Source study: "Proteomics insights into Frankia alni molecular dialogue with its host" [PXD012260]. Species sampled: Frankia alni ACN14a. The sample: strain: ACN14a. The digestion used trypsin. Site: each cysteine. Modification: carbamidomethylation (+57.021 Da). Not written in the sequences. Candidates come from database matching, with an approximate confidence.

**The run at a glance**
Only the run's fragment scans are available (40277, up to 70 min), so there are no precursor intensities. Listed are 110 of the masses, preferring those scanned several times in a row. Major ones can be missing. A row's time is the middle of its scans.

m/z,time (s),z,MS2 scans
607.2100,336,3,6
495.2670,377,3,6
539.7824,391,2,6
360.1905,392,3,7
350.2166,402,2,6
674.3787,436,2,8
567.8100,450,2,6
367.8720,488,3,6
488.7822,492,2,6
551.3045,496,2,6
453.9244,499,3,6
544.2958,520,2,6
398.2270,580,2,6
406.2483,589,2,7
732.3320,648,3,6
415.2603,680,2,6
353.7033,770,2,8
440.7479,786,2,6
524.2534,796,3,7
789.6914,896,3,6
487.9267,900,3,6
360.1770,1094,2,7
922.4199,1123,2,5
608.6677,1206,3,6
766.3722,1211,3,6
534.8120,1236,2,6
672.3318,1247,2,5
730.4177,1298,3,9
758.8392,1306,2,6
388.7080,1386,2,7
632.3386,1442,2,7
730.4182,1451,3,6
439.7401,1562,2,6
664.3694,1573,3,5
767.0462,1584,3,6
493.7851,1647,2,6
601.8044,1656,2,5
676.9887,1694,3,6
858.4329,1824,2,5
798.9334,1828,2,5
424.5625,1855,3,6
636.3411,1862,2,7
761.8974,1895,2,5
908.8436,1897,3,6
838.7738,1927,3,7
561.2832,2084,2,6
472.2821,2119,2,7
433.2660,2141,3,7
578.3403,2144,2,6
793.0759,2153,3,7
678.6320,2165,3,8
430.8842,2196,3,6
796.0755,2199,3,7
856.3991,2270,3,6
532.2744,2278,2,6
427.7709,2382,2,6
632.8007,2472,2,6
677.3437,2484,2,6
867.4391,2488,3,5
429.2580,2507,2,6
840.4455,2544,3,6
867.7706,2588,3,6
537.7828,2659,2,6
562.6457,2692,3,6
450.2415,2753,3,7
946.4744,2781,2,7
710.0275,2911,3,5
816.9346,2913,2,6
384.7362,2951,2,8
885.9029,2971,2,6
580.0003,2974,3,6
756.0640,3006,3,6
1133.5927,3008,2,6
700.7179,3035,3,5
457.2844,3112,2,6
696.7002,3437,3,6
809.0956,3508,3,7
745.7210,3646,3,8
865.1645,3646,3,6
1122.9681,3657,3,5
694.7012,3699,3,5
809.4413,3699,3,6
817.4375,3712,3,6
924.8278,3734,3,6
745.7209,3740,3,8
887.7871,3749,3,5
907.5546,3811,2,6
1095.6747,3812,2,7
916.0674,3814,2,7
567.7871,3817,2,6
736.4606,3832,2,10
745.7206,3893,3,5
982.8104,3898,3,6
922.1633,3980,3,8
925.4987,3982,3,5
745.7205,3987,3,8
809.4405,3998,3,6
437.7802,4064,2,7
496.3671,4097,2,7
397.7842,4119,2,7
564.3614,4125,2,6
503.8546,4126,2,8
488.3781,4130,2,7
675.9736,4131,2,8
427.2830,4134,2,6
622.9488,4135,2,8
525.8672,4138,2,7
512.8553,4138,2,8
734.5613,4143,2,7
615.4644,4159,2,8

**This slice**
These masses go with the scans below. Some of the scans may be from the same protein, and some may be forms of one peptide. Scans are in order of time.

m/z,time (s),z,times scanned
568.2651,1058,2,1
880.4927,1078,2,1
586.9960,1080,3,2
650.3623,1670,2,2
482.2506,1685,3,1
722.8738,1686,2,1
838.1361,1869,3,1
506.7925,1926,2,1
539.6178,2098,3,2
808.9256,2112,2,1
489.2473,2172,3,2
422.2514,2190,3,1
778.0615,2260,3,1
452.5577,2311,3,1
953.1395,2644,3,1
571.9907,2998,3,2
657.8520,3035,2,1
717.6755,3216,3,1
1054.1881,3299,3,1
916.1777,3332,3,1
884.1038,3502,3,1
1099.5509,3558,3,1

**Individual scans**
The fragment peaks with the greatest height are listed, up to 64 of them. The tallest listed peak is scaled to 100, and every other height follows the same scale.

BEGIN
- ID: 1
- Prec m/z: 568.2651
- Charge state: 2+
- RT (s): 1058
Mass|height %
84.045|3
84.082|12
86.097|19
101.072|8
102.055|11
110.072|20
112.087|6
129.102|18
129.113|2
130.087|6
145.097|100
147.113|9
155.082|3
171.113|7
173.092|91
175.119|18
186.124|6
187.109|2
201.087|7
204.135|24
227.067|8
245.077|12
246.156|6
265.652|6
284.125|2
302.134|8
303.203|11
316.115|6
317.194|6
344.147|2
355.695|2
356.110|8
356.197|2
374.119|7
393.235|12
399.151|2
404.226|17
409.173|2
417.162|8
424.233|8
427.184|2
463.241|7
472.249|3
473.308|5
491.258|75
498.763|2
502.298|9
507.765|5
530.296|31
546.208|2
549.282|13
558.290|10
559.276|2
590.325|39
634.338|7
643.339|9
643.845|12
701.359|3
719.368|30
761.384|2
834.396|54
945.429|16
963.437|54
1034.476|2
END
Proposed peptides: unassigned

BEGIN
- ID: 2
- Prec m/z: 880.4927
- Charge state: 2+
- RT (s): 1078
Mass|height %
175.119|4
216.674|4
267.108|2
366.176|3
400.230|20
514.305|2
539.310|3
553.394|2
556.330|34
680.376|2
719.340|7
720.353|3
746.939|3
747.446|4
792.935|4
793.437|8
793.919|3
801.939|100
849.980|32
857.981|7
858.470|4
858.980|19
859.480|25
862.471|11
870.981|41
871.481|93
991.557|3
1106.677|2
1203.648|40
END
Proposed peptides:
* HEVVAVVTRPDRPAGR as its M+1 isotope (probable, 90%)
Interpreted peaks: precursor-NH3^2 at 871.481, precursor-H2O^2 at 870.981, b11 at 1203.648, y5 at 556.330, y4 at 400.230, b15^2+i at 793.437, y14^2+i at 747.446, b15^2 at 792.935, y1 at 175.119, y5-NH3 at 539.310, b3 at 366.176, y14^2 at 746.939, b12^2 at 680.376, b2 at 267.108

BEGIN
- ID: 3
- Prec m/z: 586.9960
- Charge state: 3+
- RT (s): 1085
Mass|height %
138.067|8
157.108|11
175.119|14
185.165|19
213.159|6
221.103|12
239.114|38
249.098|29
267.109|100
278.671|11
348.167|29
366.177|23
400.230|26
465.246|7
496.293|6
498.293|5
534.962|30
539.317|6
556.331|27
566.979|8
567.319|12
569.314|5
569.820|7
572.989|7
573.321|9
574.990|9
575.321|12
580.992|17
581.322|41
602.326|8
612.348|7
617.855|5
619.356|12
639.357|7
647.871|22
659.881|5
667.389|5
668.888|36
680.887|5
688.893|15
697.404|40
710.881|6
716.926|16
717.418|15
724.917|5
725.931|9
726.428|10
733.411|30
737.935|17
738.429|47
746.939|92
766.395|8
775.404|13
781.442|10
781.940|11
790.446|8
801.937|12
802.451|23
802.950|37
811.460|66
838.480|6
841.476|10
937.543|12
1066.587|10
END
Proposed peptides:
* HEVVAVVTRPDRPAGR (secure, 99%)
Interpreted peaks: b2 at 267.109, y14^2 at 746.939, y15^2 at 811.460, y14-NH3^2 at 738.429, precursor-NH3^3 at 581.322, y13^2 at 697.404, a2 at 239.114, y15-NH3^2 at 802.950, b3-H2O at 348.167, b2-H2O at 249.098, y5 at 556.331, y4 at 400.230, b3 at 366.177, y15-H2O^2 at 802.451, y12^2 at 647.871, y14-H2O^2 at 737.935, precursor-H2O^3 at 580.992, y13-NH3^2 at 688.893, y1 at 175.119, y5^2 at 278.671, y1-H2O at 157.108, b11^2 at 602.326, b4 at 465.246, y11^2 at 612.348, y12-NH3^2 at 639.357, b9^2 at 496.293, y14^3 at 498.293

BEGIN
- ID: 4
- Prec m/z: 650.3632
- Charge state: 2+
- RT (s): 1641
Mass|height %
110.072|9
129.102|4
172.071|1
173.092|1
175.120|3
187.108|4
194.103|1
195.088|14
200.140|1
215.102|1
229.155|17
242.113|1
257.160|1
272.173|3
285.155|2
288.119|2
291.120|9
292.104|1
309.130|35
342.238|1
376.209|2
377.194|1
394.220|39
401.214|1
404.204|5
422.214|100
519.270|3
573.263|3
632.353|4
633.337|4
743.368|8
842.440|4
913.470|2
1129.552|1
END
Proposed peptides: unassigned
Some peaks fit a peptide that may have been co-isolated: ATSEAVGLGDEPR/2 at m/z 651.32, with b2 at 173.092, y1 at 175.120, y2 at 272.173, y3 at 401.214, y5 at 573.263, y7 at 743.368, y8 at 842.440, y9 at 913.470, y11 at 1129.552

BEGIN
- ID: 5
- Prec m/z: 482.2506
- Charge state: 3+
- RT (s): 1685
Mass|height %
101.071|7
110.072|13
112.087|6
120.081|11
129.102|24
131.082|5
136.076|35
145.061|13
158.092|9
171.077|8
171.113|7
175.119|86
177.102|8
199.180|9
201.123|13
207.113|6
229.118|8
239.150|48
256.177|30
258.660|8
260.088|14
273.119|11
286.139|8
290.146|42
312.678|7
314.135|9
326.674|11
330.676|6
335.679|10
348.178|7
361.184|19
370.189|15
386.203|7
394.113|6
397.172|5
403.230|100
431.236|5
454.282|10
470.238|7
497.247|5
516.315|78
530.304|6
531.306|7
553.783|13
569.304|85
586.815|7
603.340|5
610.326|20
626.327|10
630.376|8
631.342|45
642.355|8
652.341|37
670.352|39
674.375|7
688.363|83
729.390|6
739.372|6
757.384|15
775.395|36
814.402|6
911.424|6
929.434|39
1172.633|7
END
Proposed peptides:
* VRPTDTSGDLLDR (secure, 99%)
Interpreted peaks: y3 at 403.230, y1 at 175.119, b5 at 569.304, y6 at 688.363, y4 at 516.315, b2-NH3 at 239.150, y5 at 631.342, y2 at 290.146, b6 at 670.352, b9 at 929.434, b6-H2O at 652.341, y7 at 775.395, b2 at 256.177, b7-H2O^2 at 370.189, b7 at 757.384, internal-SGD at 260.088, internal-DL-CO at 201.123, internal-SG at 145.061, b2-NH3^2 at 120.081, b6-H2O^2 at 326.674, y2-NH3 at 273.119, b6^2 at 335.679, b4 at 454.282, internal-PTD at 314.135, y1-NH3 at 158.092, y4^2 at 258.660, a6 at 642.355, internal-GDL at 286.139, internal-DL at 229.118, y3-NH3 at 386.203, internal-RPTD at 470.238, b8 at 814.402, b9-H2O at 911.424, a7 at 729.390, b7-H2O at 739.372, imm(R-NH3) at 112.087

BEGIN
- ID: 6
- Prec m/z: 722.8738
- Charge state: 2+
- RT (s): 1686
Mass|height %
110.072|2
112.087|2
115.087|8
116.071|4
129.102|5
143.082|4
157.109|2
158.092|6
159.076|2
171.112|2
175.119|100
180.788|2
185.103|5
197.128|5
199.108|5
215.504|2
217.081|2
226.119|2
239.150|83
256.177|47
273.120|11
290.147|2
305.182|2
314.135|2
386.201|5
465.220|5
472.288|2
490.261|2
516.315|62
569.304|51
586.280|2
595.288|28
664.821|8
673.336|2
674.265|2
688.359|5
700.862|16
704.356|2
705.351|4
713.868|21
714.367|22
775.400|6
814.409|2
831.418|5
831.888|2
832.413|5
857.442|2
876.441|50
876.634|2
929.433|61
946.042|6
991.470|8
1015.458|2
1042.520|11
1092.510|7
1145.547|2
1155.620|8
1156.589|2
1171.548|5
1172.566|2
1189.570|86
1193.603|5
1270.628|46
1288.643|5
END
Same neutral mass as scan 5, in a different charge state and at about the same time. Recurring here: scan 5's b5, b8, b9, y1, y2, y4, y6 and y7.
Proposed peptides:
* VRPTDTSGDLLDR (secure, 99%)
Interpreted peaks: y1 at 175.119, y11 at 1189.570, b2-NH3 at 239.150, y4 at 516.315, b9 at 929.433, b5 at 569.304, y8 at 876.441, b2 at 256.177, b12 at 1270.628, y11^2 at 595.288, precursor-NH3^2 at 714.367, precursor-H2O^2 at 713.868, b10 at 1042.520, y2-NH3 at 273.120, y12-NH3^2 at 664.821, y9 at 991.470, y10 at 1092.510, y1-NH3 at 158.092, y7 at 775.400, y3-NH3 at 386.201, b9^2 at 465.220, internal-PT at 199.108, y6 at 688.359, internal-PT-CO at 171.112, imm(R-NH3) at 112.087, y12^2 at 673.336, y11-H2O^2 at 586.280, y1-H2O at 157.109, b8 at 814.409, y2 at 290.147, internal-PTD at 314.135, internal-TD at 217.081

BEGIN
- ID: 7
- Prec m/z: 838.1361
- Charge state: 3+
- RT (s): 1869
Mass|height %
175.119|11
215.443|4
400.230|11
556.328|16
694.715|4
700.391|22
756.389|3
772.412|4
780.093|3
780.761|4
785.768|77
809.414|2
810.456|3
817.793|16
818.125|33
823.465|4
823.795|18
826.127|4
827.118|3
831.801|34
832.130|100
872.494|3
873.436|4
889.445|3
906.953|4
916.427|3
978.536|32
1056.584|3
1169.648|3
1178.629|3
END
Proposed peptides:
* ALIDSPRHEVVAVVTRPDRPAGR as its M+1 isotope (uncertain, 60%)
Interpreted peaks: precursor-NH3^3 at 832.130, precursor-H2O^3 at 831.801, b18^2 at 978.536, y5 at 556.328, y4 at 400.230, y1 at 175.119, b16^2 at 872.494, b19^2 at 1056.584

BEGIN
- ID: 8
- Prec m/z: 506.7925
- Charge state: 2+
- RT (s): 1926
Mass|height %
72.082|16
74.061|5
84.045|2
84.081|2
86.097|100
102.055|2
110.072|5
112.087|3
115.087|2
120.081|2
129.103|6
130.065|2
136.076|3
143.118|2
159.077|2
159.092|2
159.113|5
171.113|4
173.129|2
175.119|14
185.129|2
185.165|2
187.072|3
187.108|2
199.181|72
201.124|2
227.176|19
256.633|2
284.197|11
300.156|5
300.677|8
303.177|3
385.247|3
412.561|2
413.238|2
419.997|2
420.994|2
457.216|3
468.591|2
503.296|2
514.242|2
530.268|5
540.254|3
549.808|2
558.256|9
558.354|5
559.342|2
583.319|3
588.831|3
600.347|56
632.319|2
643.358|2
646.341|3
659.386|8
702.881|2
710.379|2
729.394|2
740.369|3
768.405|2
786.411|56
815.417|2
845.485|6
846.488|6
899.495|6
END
Proposed peptides:
* IIGEPGTGLR (secure, 99%)
Interpreted peaks: imm(L/I) at 86.097, a2 at 199.181, y6 at 600.347, y8 at 786.411, b2 at 227.176, y1 at 175.119, b3 at 284.197, y6^2 at 300.677, y9 at 899.495, imm(T) at 74.061, internal-IGE at 300.156, internal-IG at 171.113, y6-NH3 at 583.319, imm(R-NH3) at 112.087, internal-GE at 187.072, a4 at 385.247, b4 at 413.238, internal-GT at 159.077, y7 at 729.394, y5 at 503.296, internal-IG-CO at 143.118, imm(E) at 102.055, y8-H2O at 768.405, imm(E-H2O) at 84.045

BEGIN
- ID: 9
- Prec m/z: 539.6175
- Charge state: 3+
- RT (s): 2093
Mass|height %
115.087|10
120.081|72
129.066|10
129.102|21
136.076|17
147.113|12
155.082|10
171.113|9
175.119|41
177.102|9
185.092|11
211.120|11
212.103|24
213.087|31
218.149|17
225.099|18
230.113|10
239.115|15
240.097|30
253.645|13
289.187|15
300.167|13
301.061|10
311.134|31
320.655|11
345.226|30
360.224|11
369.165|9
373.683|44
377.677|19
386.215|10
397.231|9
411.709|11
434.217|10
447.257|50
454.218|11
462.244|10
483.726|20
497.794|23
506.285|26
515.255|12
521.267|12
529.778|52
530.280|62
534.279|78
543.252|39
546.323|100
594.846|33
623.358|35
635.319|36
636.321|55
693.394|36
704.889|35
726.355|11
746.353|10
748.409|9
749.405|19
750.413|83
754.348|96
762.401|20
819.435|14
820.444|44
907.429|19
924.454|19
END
Proposed peptides:
* AERGEPNLGFVSAAAK (secure, 99%)
Interpreted peaks: y6 at 546.323, b7 at 754.348, y8 at 750.413, imm(F) at 120.081, y5 at 447.257, b5 at 543.252, y7 at 693.394, internal-SAA-H2O at 212.103, y1-H2O at 129.102, b9-NH3 at 907.429, b9 at 924.454, b7^2 at 377.677, y2 at 218.149, y3 at 289.187, y1 at 147.113, a5 at 515.255, b6^2 at 320.655, y4 at 360.224, a7 at 726.355, b9-NH3^2 at 454.218, internal-SAA at 230.113, b8^2 at 434.217, b7-NH3^2 at 369.165

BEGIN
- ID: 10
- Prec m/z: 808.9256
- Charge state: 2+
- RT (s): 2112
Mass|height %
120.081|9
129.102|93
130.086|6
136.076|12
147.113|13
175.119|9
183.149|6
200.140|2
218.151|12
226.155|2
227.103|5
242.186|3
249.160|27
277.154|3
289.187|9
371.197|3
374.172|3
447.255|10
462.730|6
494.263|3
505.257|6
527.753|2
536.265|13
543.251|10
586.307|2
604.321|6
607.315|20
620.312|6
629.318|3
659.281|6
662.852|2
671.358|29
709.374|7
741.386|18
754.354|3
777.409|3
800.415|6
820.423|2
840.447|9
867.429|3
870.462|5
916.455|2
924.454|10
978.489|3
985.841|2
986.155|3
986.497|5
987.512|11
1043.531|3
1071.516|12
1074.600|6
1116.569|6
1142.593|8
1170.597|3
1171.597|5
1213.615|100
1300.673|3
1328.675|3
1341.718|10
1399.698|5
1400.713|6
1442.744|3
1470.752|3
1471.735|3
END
Same neutral mass as scan 9, in a different charge state and at about the same time. Recurring here: that scan's b5, b7, b9, y1, y2, y3 and y5.
Proposed peptides:
* AERGEPNLGFVSAAAK (secure, 99%)
Interpreted peaks: y1-H2O at 129.102, b10^2 at 536.265, y1 at 147.113, b10 at 1071.516, y2 at 218.151, b5 at 543.251, y5 at 447.255, b9 at 924.454, y3 at 289.187, imm(F) at 120.081, a11 at 1142.593, b12-H2O^2 at 620.312, b14+i at 1400.713, b9^2 at 462.730, y1-NH3 at 130.086, precursor-NH3^2 at 800.415, y11 at 1074.600, b14 at 1399.698, b11+i at 1171.597, a13 at 1300.673, b11 at 1170.597, b15 at 1470.752, b12^2 at 629.318, a15 at 1442.744, b13 at 1328.675, b8 at 867.429, b7 at 754.354, a10 at 1043.531, y2-H2O at 200.140, b10-NH3^2 at 527.753

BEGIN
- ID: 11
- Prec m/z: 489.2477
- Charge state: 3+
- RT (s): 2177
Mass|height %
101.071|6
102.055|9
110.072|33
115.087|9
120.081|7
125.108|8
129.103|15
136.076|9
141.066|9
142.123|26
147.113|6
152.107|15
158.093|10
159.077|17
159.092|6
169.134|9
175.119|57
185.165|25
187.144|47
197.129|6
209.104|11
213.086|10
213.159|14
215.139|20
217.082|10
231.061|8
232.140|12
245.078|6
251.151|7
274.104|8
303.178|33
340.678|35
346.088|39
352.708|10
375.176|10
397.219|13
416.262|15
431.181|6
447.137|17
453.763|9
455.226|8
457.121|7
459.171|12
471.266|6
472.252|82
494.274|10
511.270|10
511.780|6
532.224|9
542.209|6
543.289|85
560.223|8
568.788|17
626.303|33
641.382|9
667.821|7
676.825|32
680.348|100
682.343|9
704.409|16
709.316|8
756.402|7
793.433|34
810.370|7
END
Proposed peptides:
* LTDDDLLHAPAER (secure, 99%)
Interpreted peaks: y6 at 680.348, y5 at 543.289, y4 at 472.252, y1 at 175.119, a2 at 187.144, internal-DDD at 346.088, y6^2 at 340.678, y7 at 793.433, y11^2 at 626.303, imm(H) at 110.072, y12^2 at 676.825, b2 at 215.139, y10^2 at 568.788, internal-TDDD at 447.137, y7^2 at 397.219, internal-DDDL at 459.171, internal-HA at 209.104, y1-NH3 at 158.093, internal-TD at 217.082, y9^2 at 511.270, a5 at 532.224, imm(E) at 102.055, y8^2 at 453.763, internal-DD at 231.061, b5 at 560.223, y4-NH3 at 455.226, internal-LH at 251.151, y12-H2O^2 at 667.821, b2-H2O at 197.129, b5-H2O at 542.209

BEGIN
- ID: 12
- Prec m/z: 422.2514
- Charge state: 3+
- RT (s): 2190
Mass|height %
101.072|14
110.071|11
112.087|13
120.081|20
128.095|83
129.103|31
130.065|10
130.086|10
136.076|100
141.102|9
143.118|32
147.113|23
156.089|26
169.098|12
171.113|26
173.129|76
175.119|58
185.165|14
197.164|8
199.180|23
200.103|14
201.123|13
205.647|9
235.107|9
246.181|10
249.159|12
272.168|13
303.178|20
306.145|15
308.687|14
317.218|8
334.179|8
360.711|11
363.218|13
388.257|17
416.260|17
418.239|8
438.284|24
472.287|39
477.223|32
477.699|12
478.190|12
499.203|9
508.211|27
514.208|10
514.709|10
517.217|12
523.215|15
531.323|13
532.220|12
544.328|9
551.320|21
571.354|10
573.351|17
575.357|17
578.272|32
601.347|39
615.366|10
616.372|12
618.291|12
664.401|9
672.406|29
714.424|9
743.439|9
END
Proposed peptides:
* ARPLYLYAAVK (secure, 99%)
Interpreted peaks: imm(Y) at 136.076, b5 at 601.347, y1-H2O at 129.103, b4 at 438.284, y1 at 147.113, y5 at 551.320, y4 at 388.257, a5 at 573.351, internal-YAA at 306.145, imm(R-NH3) at 112.087, y2 at 246.181, y1-NH3 at 130.086, y6 at 664.401, b6 at 714.424, y3 at 317.218

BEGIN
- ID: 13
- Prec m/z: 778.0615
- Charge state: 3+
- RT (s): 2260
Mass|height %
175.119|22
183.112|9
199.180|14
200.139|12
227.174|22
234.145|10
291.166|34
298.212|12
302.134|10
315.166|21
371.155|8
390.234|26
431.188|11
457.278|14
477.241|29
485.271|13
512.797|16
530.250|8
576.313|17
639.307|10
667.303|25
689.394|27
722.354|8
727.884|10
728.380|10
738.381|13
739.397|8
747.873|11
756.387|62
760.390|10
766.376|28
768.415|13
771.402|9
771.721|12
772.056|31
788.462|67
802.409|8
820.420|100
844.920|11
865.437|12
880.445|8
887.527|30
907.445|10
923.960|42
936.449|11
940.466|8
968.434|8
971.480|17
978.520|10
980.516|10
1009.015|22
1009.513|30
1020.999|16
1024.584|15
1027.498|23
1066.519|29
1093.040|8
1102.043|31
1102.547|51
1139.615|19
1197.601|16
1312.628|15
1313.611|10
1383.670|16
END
Proposed peptides:
* KADGISAFVVHRDDPGFEVGSK as its M+1 isotope (secure, 99%)
Interpreted peaks: y8 at 820.420, b14^2 at 756.387, y21^2+i at 1102.547, y17^2 at 923.960, y3 at 291.166, precursor-NH3^3 at 772.056, y21^2 at 1102.043, y19^2+i at 1009.513, y20^2 at 1066.519, y4 at 390.234, y19^2 at 1009.015, b3 at 315.166, b18^2 at 971.480, b19^2 at 1020.999, a5 at 457.278, b5 at 485.271, b2 at 200.139, precursor-H2O^3 at 771.721, b14-NH3^2 at 747.873, y15^2 at 844.920, y18^2 at 980.516, y2 at 234.145, b2-NH3 at 183.112, y14^2 at 771.402, y8-H2O at 802.409, b21^2 at 1093.040, y16^2 at 880.445

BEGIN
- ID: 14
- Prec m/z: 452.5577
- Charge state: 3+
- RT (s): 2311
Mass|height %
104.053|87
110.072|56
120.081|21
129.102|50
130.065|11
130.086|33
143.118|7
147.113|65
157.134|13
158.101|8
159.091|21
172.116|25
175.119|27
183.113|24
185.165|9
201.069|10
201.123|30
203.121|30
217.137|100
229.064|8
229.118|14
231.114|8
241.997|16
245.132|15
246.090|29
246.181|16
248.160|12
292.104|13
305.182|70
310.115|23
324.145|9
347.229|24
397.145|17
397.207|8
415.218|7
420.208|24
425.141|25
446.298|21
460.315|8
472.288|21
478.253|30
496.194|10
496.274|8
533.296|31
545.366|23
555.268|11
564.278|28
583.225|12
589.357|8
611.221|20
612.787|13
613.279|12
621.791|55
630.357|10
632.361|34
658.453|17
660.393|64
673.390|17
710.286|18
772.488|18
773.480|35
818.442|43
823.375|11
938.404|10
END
Proposed peptides:
* LDGDHWVLDGTK (secure, 99%)
Interpreted peaks: y3 at 305.182, y1 at 147.113, imm(H) at 110.072, y11^2 at 621.791, y1-H2O at 129.102, y7 at 818.442, y6 at 632.361, y1-NH3 at 130.086, y5 at 533.296, a2 at 201.123, y8^2 at 478.253, y10^2 at 564.278, internal-DGDH at 425.141, y4 at 420.208, internal-GDH at 310.115, imm(W) at 159.091, b2 at 229.118, y11-H2O^2 at 612.787, y11-NH3^2 at 613.279, y2 at 248.160, b7 at 823.375, y10-H2O^2 at 555.268, internal-GDHW at 496.194
Looks chimeric with: MNIVVTVK/2 at m/z 452.27, with b2 at 246.090, y2 at 246.181, y3 at 347.229, y4 at 446.298, y5 at 545.366, y6 at 658.453, y7 at 772.488

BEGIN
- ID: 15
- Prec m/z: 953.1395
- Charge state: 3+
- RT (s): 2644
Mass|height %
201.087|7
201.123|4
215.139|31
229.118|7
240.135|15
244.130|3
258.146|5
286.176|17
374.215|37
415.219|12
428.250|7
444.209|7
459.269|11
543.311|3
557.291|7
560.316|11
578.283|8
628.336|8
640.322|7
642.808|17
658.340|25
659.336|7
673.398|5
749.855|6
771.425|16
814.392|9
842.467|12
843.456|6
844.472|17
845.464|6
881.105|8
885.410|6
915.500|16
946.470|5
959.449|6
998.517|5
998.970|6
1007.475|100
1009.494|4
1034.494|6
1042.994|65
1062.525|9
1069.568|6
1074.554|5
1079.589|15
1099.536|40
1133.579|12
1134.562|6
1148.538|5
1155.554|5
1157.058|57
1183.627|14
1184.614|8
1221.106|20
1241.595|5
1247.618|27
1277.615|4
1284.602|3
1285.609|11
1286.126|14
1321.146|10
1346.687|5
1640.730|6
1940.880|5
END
Proposed peptides:
* TLAEKDIAPFAAEVDEHERFPDQAR as its M+2 isotope (secure, 99%)
Interpreted peaks: y17^2 at 1007.475, y18^2 at 1042.994, y20^2 at 1157.058, y19^2 at 1099.536, y3 at 374.215, b2 at 215.139, b6 at 658.340, y21^2 at 1221.106, y10^2 at 642.808, b3 at 286.176, b7 at 771.425, internal-EK-H2O at 240.135, b4 at 415.219, b8 at 842.467, y22^2 at 1285.609, y23^2 at 1321.146, y13^2 at 814.392, y9^2 at 578.283, internal-AE at 201.087, internal-DI at 229.118, internal-KDIA at 428.250, internal-AEKD at 444.209, b6-H2O at 640.322, y17-NH3^2 at 998.970, y18-NH3^2 at 1034.494, y12^2 at 749.855, b10-NH3 at 1069.568, y15^2 at 885.410, y20-NH3^2 at 1148.538, b22^2 at 1241.595, internal-EK at 258.146, precursor-H2O^3 at 946.470, y9 at 1155.554, internal-DI-CO at 201.123, internal-KD at 244.130, b5 at 543.311, y10 at 1284.602

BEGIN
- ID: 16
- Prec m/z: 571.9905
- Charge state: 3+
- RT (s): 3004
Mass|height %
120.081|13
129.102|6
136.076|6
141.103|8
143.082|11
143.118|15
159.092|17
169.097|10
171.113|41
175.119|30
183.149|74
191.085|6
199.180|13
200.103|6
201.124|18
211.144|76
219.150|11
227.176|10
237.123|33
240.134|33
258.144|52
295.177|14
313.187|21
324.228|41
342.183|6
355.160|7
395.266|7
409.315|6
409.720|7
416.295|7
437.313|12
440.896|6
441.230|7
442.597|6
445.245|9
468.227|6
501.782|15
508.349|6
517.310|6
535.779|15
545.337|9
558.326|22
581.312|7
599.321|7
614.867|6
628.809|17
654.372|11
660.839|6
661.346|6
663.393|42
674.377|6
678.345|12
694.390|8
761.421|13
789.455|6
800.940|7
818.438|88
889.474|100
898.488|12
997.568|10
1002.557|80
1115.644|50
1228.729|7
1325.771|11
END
Proposed peptides:
* LGSMPIILAGSEELKR (secure, 99%)
Interpreted peaks: y8 at 889.474, y7 at 818.438, y9 at 1002.557, internal-PI at 211.144, internal-PI-CO at 183.149, b3 at 258.144, y10 at 1115.644, y12^2 at 663.393, b2 at 171.113, internal-PII at 324.228, b3-H2O at 240.134, y1 at 175.119, y10^2 at 558.326, y9^2 at 501.782, a2 at 143.118, y6 at 761.421, internal-II-CO at 199.180, internal-PIIL at 437.313, y12 at 1325.771, internal-II at 227.176, y8^2 at 445.245, y4 at 545.337, b7-H2O at 694.390, y11 at 1228.729, y7^2 at 409.720, y15^2 at 800.940, b6 at 599.321, b6-H2O at 581.312, y3 at 416.295, y5 at 674.377, internal-PIILA at 508.349, internal-MPI at 342.183, b5-H2O at 468.227, y11^2 at 614.867

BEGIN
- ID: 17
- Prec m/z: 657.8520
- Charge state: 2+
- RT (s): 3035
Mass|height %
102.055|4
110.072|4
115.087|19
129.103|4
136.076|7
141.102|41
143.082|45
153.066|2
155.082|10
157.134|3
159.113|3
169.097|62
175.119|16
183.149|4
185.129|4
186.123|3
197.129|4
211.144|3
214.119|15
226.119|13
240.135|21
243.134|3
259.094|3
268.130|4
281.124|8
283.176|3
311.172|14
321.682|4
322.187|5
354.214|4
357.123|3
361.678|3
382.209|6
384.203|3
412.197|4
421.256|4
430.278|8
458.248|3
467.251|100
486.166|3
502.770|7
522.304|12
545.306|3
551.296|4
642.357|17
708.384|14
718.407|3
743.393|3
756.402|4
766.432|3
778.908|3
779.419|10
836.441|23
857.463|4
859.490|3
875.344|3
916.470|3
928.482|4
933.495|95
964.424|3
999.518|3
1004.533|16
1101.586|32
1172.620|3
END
Proposed peptides:
* AAAPAPGAWTVFR (secure, 99%)
Interpreted peaks: y8^2 at 467.251, y8 at 933.495, internal-AP at 169.097, b2 at 143.082, internal-AP-CO at 141.102, y10 at 1101.586, y7 at 836.441, internal-AAP at 240.135, a2 at 115.087, y9 at 1004.533, y1 at 175.119, b3 at 214.119, b4 at 311.172, y5 at 708.384, internal-APG at 226.119, y4 at 522.304, internal-PG at 155.082, y6 at 779.419, y9^2 at 502.770, b5 at 382.209, y2 at 322.187, y10^2 at 551.296, y3 at 421.256, a5 at 354.214, internal-PGAW at 412.197, a4 at 283.176, y8-NH3 at 916.470, y8-H2O^2 at 458.248, y11 at 1172.620, a3 at 186.123
Looks chimeric with: EGGMEIEEVAATNPDALAR/3 at m/z 658.31, with y4 at 430.278, y5 at 545.306, y6 at 642.357, y7 at 756.402, b8 at 875.344, y9 at 928.482, y10 at 999.518

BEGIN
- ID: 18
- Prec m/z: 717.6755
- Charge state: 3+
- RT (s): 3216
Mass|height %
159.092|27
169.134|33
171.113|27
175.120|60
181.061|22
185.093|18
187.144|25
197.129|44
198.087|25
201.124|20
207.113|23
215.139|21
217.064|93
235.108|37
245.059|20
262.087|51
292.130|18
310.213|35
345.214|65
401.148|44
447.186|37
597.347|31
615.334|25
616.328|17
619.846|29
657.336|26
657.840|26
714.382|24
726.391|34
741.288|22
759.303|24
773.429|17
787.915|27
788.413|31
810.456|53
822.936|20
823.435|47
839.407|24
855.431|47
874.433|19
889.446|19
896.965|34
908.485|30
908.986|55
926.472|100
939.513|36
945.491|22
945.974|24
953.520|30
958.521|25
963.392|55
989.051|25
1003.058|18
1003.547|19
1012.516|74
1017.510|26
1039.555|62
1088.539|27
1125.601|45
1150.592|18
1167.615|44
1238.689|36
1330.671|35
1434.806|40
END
Proposed peptides:
* M(ox)NPSFDLYQLAEEHTALR (secure, 99%)
Interpreted peaks: y8 at 926.472, y9 at 1039.555, y1 at 175.120, b2 at 262.087, y7 at 855.431, y10 at 1167.615, internal-PSFD at 447.186, y11 at 1330.671, y6 at 726.391, y5 at 597.347, y11-NH3^2+i at 657.840, y11-NH3^2 at 657.336, b2-CH4SO at 198.087, b2-NH3 at 245.059, y10-NH3 at 1150.592

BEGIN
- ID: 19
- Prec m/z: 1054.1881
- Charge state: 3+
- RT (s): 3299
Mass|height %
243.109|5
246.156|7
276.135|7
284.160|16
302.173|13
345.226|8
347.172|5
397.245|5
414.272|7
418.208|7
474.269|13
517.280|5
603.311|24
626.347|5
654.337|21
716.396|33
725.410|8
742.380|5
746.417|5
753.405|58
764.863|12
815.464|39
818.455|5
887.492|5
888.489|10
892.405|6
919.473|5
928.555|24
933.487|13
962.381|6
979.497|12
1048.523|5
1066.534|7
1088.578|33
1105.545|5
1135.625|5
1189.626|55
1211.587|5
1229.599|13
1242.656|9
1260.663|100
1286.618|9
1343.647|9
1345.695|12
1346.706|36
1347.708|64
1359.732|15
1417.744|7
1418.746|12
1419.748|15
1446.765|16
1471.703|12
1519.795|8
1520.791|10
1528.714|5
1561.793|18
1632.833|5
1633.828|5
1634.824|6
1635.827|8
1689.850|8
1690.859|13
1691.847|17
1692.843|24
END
Proposed peptides:
* AGFAAVHVPESYGGQGADSVATCIVIEEVAR (secure, 99%)
Interpreted peaks: y11 at 1260.663, b8 at 753.405, y10 at 1189.626, y7 at 815.464, y9 at 1088.578, y6 at 716.396, y5 at 603.311, y8 at 928.555, b7 at 654.337, y14 at 1561.793, y13 at 1446.765, y12 at 1359.732, y4 at 474.269, b12 at 1229.599, y16+i at 1690.859, b15 at 1471.703, b10 at 979.497, b16^2 at 764.863, b14 at 1343.647, y11-H2O at 1242.656, b13 at 1286.618, y16 at 1689.850, y15+3i at 1635.827, y3 at 345.226, a8 at 725.410, b11 at 1066.534, b5 at 418.208, y2 at 246.156, b3 at 276.135, b19-H2O^2 at 892.405, y15+2i at 1634.824, b12-H2O at 1211.587, y15+i at 1633.828, b6 at 517.280, b16 at 1528.714, internal-GGQ at 243.109, a7 at 626.347, b4 at 347.172, y15 at 1632.833

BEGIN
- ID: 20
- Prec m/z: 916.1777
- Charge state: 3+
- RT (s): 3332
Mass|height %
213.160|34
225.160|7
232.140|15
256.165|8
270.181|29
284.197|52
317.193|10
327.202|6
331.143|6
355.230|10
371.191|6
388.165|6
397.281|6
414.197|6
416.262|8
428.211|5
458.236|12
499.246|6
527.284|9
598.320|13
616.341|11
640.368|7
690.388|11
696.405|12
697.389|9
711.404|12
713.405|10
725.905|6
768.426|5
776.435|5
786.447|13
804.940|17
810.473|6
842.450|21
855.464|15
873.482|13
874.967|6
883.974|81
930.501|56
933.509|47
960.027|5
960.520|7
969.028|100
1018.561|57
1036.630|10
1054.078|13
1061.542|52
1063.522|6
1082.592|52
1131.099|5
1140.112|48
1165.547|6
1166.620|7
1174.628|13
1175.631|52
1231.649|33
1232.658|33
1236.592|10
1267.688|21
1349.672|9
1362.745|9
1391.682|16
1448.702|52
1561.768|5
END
Proposed peptides:
* LVALADGAVAVGTGTAPVLLDEVRPEGR (secure, 99%)
Interpreted peaks: y19^2 at 969.028, y17^2 at 883.974, y20^2 at 1018.561, y24^2 at 1175.631, y22^2 at 1082.592, b3 at 284.197, y23^2 at 1140.112, y18^2 at 933.509, b2 at 213.160, internal-VAV at 270.181, y7 at 842.450, y26^2 at 1267.688, y15^2 at 804.940, y2 at 232.140, y16^2 at 855.464, y21^2 at 1054.078, y4 at 458.236, b8 at 711.404, y12^2 at 690.388, y6 at 713.405, y12-NH3 at 1362.745, internal-ALA at 256.165, y10-NH3 at 1166.620, y19-NH3^2 at 960.520, b7 at 640.368, internal-ALAD at 371.191, b4 at 397.281, y13^2 at 725.905, internal-VAVG at 327.202, y17-H2O^2 at 874.967, b9 at 810.473, y23-H2O^2 at 1131.099, y19-H2O^2 at 960.027, y14^2 at 776.435

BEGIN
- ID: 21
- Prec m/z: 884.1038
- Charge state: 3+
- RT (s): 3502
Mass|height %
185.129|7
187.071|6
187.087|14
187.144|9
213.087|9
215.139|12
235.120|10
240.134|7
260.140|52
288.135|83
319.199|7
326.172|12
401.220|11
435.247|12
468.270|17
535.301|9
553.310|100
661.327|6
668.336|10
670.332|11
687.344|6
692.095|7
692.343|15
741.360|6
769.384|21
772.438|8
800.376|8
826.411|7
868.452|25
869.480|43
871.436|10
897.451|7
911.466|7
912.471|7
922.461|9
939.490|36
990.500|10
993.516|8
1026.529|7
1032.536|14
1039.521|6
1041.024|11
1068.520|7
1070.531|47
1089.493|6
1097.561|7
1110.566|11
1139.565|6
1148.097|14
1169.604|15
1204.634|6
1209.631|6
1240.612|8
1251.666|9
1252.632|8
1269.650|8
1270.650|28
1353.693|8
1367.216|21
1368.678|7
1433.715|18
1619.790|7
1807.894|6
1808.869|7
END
Proposed peptides:
* TWITNAGVSTWYTVMAVTDPHATK (secure, 99%)
Interpreted peaks: y5 at 553.310, b2 at 288.135, a2 at 260.140, y10 at 1070.531, y9 at 939.490, y12 at 1270.650, y8 at 868.452, y7 at 769.384, y13 at 1433.715, y11 at 1169.604, internal-IT at 215.139, b3 at 401.220, y6 at 668.336, internal-PH at 235.120, y9-NH3 at 922.461, internal-IT-CO at 187.144, y5-H2O at 535.301, internal-DP at 213.087, y12-H2O at 1252.632, b8-NH3 at 826.411, y14 at 1619.790, y3 at 319.199, b6 at 687.344

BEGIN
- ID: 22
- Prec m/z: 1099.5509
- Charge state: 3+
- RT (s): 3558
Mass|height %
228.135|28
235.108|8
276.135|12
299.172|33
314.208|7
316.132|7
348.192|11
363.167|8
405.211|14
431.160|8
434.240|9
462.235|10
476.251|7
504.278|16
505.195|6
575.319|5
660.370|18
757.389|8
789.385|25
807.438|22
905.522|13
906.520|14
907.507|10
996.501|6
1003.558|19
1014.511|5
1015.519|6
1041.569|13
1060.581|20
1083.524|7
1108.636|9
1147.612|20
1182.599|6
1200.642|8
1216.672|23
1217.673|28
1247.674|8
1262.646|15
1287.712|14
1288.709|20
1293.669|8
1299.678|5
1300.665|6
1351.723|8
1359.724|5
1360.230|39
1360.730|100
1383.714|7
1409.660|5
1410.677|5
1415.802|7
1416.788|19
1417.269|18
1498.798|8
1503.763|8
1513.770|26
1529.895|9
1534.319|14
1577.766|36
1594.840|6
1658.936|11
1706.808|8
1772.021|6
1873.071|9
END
Proposed peptides:
* TVLAGDDLTGASVFQIEPAM(ox)DSGPVFGVVTER as its M+2 isotope (probable, 90%)
Interpreted peaks: y15 at 1577.766, y15-CH4SO at 1513.770, y15^2 at 789.385, y7 at 807.438, y11 at 1147.612, y10 at 1060.581, y9 at 1003.558, y6 at 660.370, y4 at 504.278, y12 at 1262.646, y3 at 405.211, internal-SVFQ at 462.235, internal-PAM(ox)D at 431.160, y15-CH4SO^2 at 757.389, y16 at 1706.808, internal-PAM(ox) at 316.132, b3 at 314.208, b12-H2O at 1083.524, b13-H2O at 1182.599, b11-H2O at 996.501, b11+i at 1015.519, b11 at 1014.511

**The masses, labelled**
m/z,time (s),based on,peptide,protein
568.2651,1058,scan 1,unknown,-
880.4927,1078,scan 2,HEVVAVVTRPDRPAGR as its M+1 isotope,fmt
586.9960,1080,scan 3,HEVVAVVTRPDRPAGR,fmt
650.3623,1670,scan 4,unknown,-
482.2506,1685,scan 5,VRPTDTSGDLLDR,fmt
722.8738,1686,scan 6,VRPTDTSGDLLDR,fmt
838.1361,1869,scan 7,ALIDSPRHEVVAVVTRPDRPAGR as its M+1 isotope (uncertain),"fmt, if the peptide is right"
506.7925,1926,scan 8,IIGEPGTGLR,Probable acyl-CoA dehydrogenase fadE25 (Q0RPA1)
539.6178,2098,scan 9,AERGEPNLGFVSAAAK,Probable acyl-CoA dehydrogenase fadE25 (Q0RPA1)
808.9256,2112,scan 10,AERGEPNLGFVSAAAK,Probable acyl-CoA dehydrogenase fadE25 (Q0RPA1)
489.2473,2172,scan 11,LTDDDLLHAPAER,fmt
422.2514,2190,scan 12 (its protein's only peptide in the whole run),ARPLYLYAAVK,Uncharacterized protein (Q0REX6) (rests on one peptide)
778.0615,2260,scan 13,KADGISAFVVHRDDPGFEVGSK as its M+1 isotope,Probable acyl-CoA dehydrogenase fadE25 (Q0RPA1)
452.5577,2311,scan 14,LDGDHWVLDGTK,Probable acyl-CoA dehydrogenase fadE25 (Q0RPA1)
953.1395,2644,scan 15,TLAEKDIAPFAAEVDEHERFPDQAR as its M+2 isotope,Probable acyl-CoA dehydrogenase fadE25 (Q0RPA1)
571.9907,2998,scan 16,LGSMPIILAGSEELKR,Probable acyl-CoA dehydrogenase fadE25 (Q0RPA1)
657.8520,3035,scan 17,AAAPAPGAWTVFR,fmt
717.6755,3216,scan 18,M(ox)NPSFDLYQLAEEHTALR,Probable acyl-CoA dehydrogenase fadE25 (Q0RPA1)
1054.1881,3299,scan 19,AGFAAVHVPESYGGQGADSVATCIVIEEVAR,Probable acyl-CoA dehydrogenase fadE25 (Q0RPA1)
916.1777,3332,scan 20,LVALADGAVAVGTGTAPVLLDEVRPEGR,fmt
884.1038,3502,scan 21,TWITNAGVSTWYTVMAVTDPHATK,Probable acyl-CoA dehydrogenase fadE25 (Q0RPA1)
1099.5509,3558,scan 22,TVLAGDDLTGASVFQIEPAM(ox)DSGPVFGVVTER as its M+2 isotope,fmt

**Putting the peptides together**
- Scans 2, 3, 5, 6, 11, 17, 20 and 22: 6 peptides of Methionyl-tRNA formyltransferase (fmt, Q0RF89). These scans cover residues 25-40, 124-168, 227-239, 264-291 and 305-317 of its 331 residues. Scan 7 may belong here too.
- Scans 8, 9, 10, 13, 14, 15, 16, 18, 19 and 21: 9 peptides of Probable acyl-CoA dehydrogenase fadE25 (FRAAL1982, Q0RPA1). These scans cover residues 1-18, 23-47, 53-83, 97-112, 147-204, 230-239 and 312-327 of its 387 residues.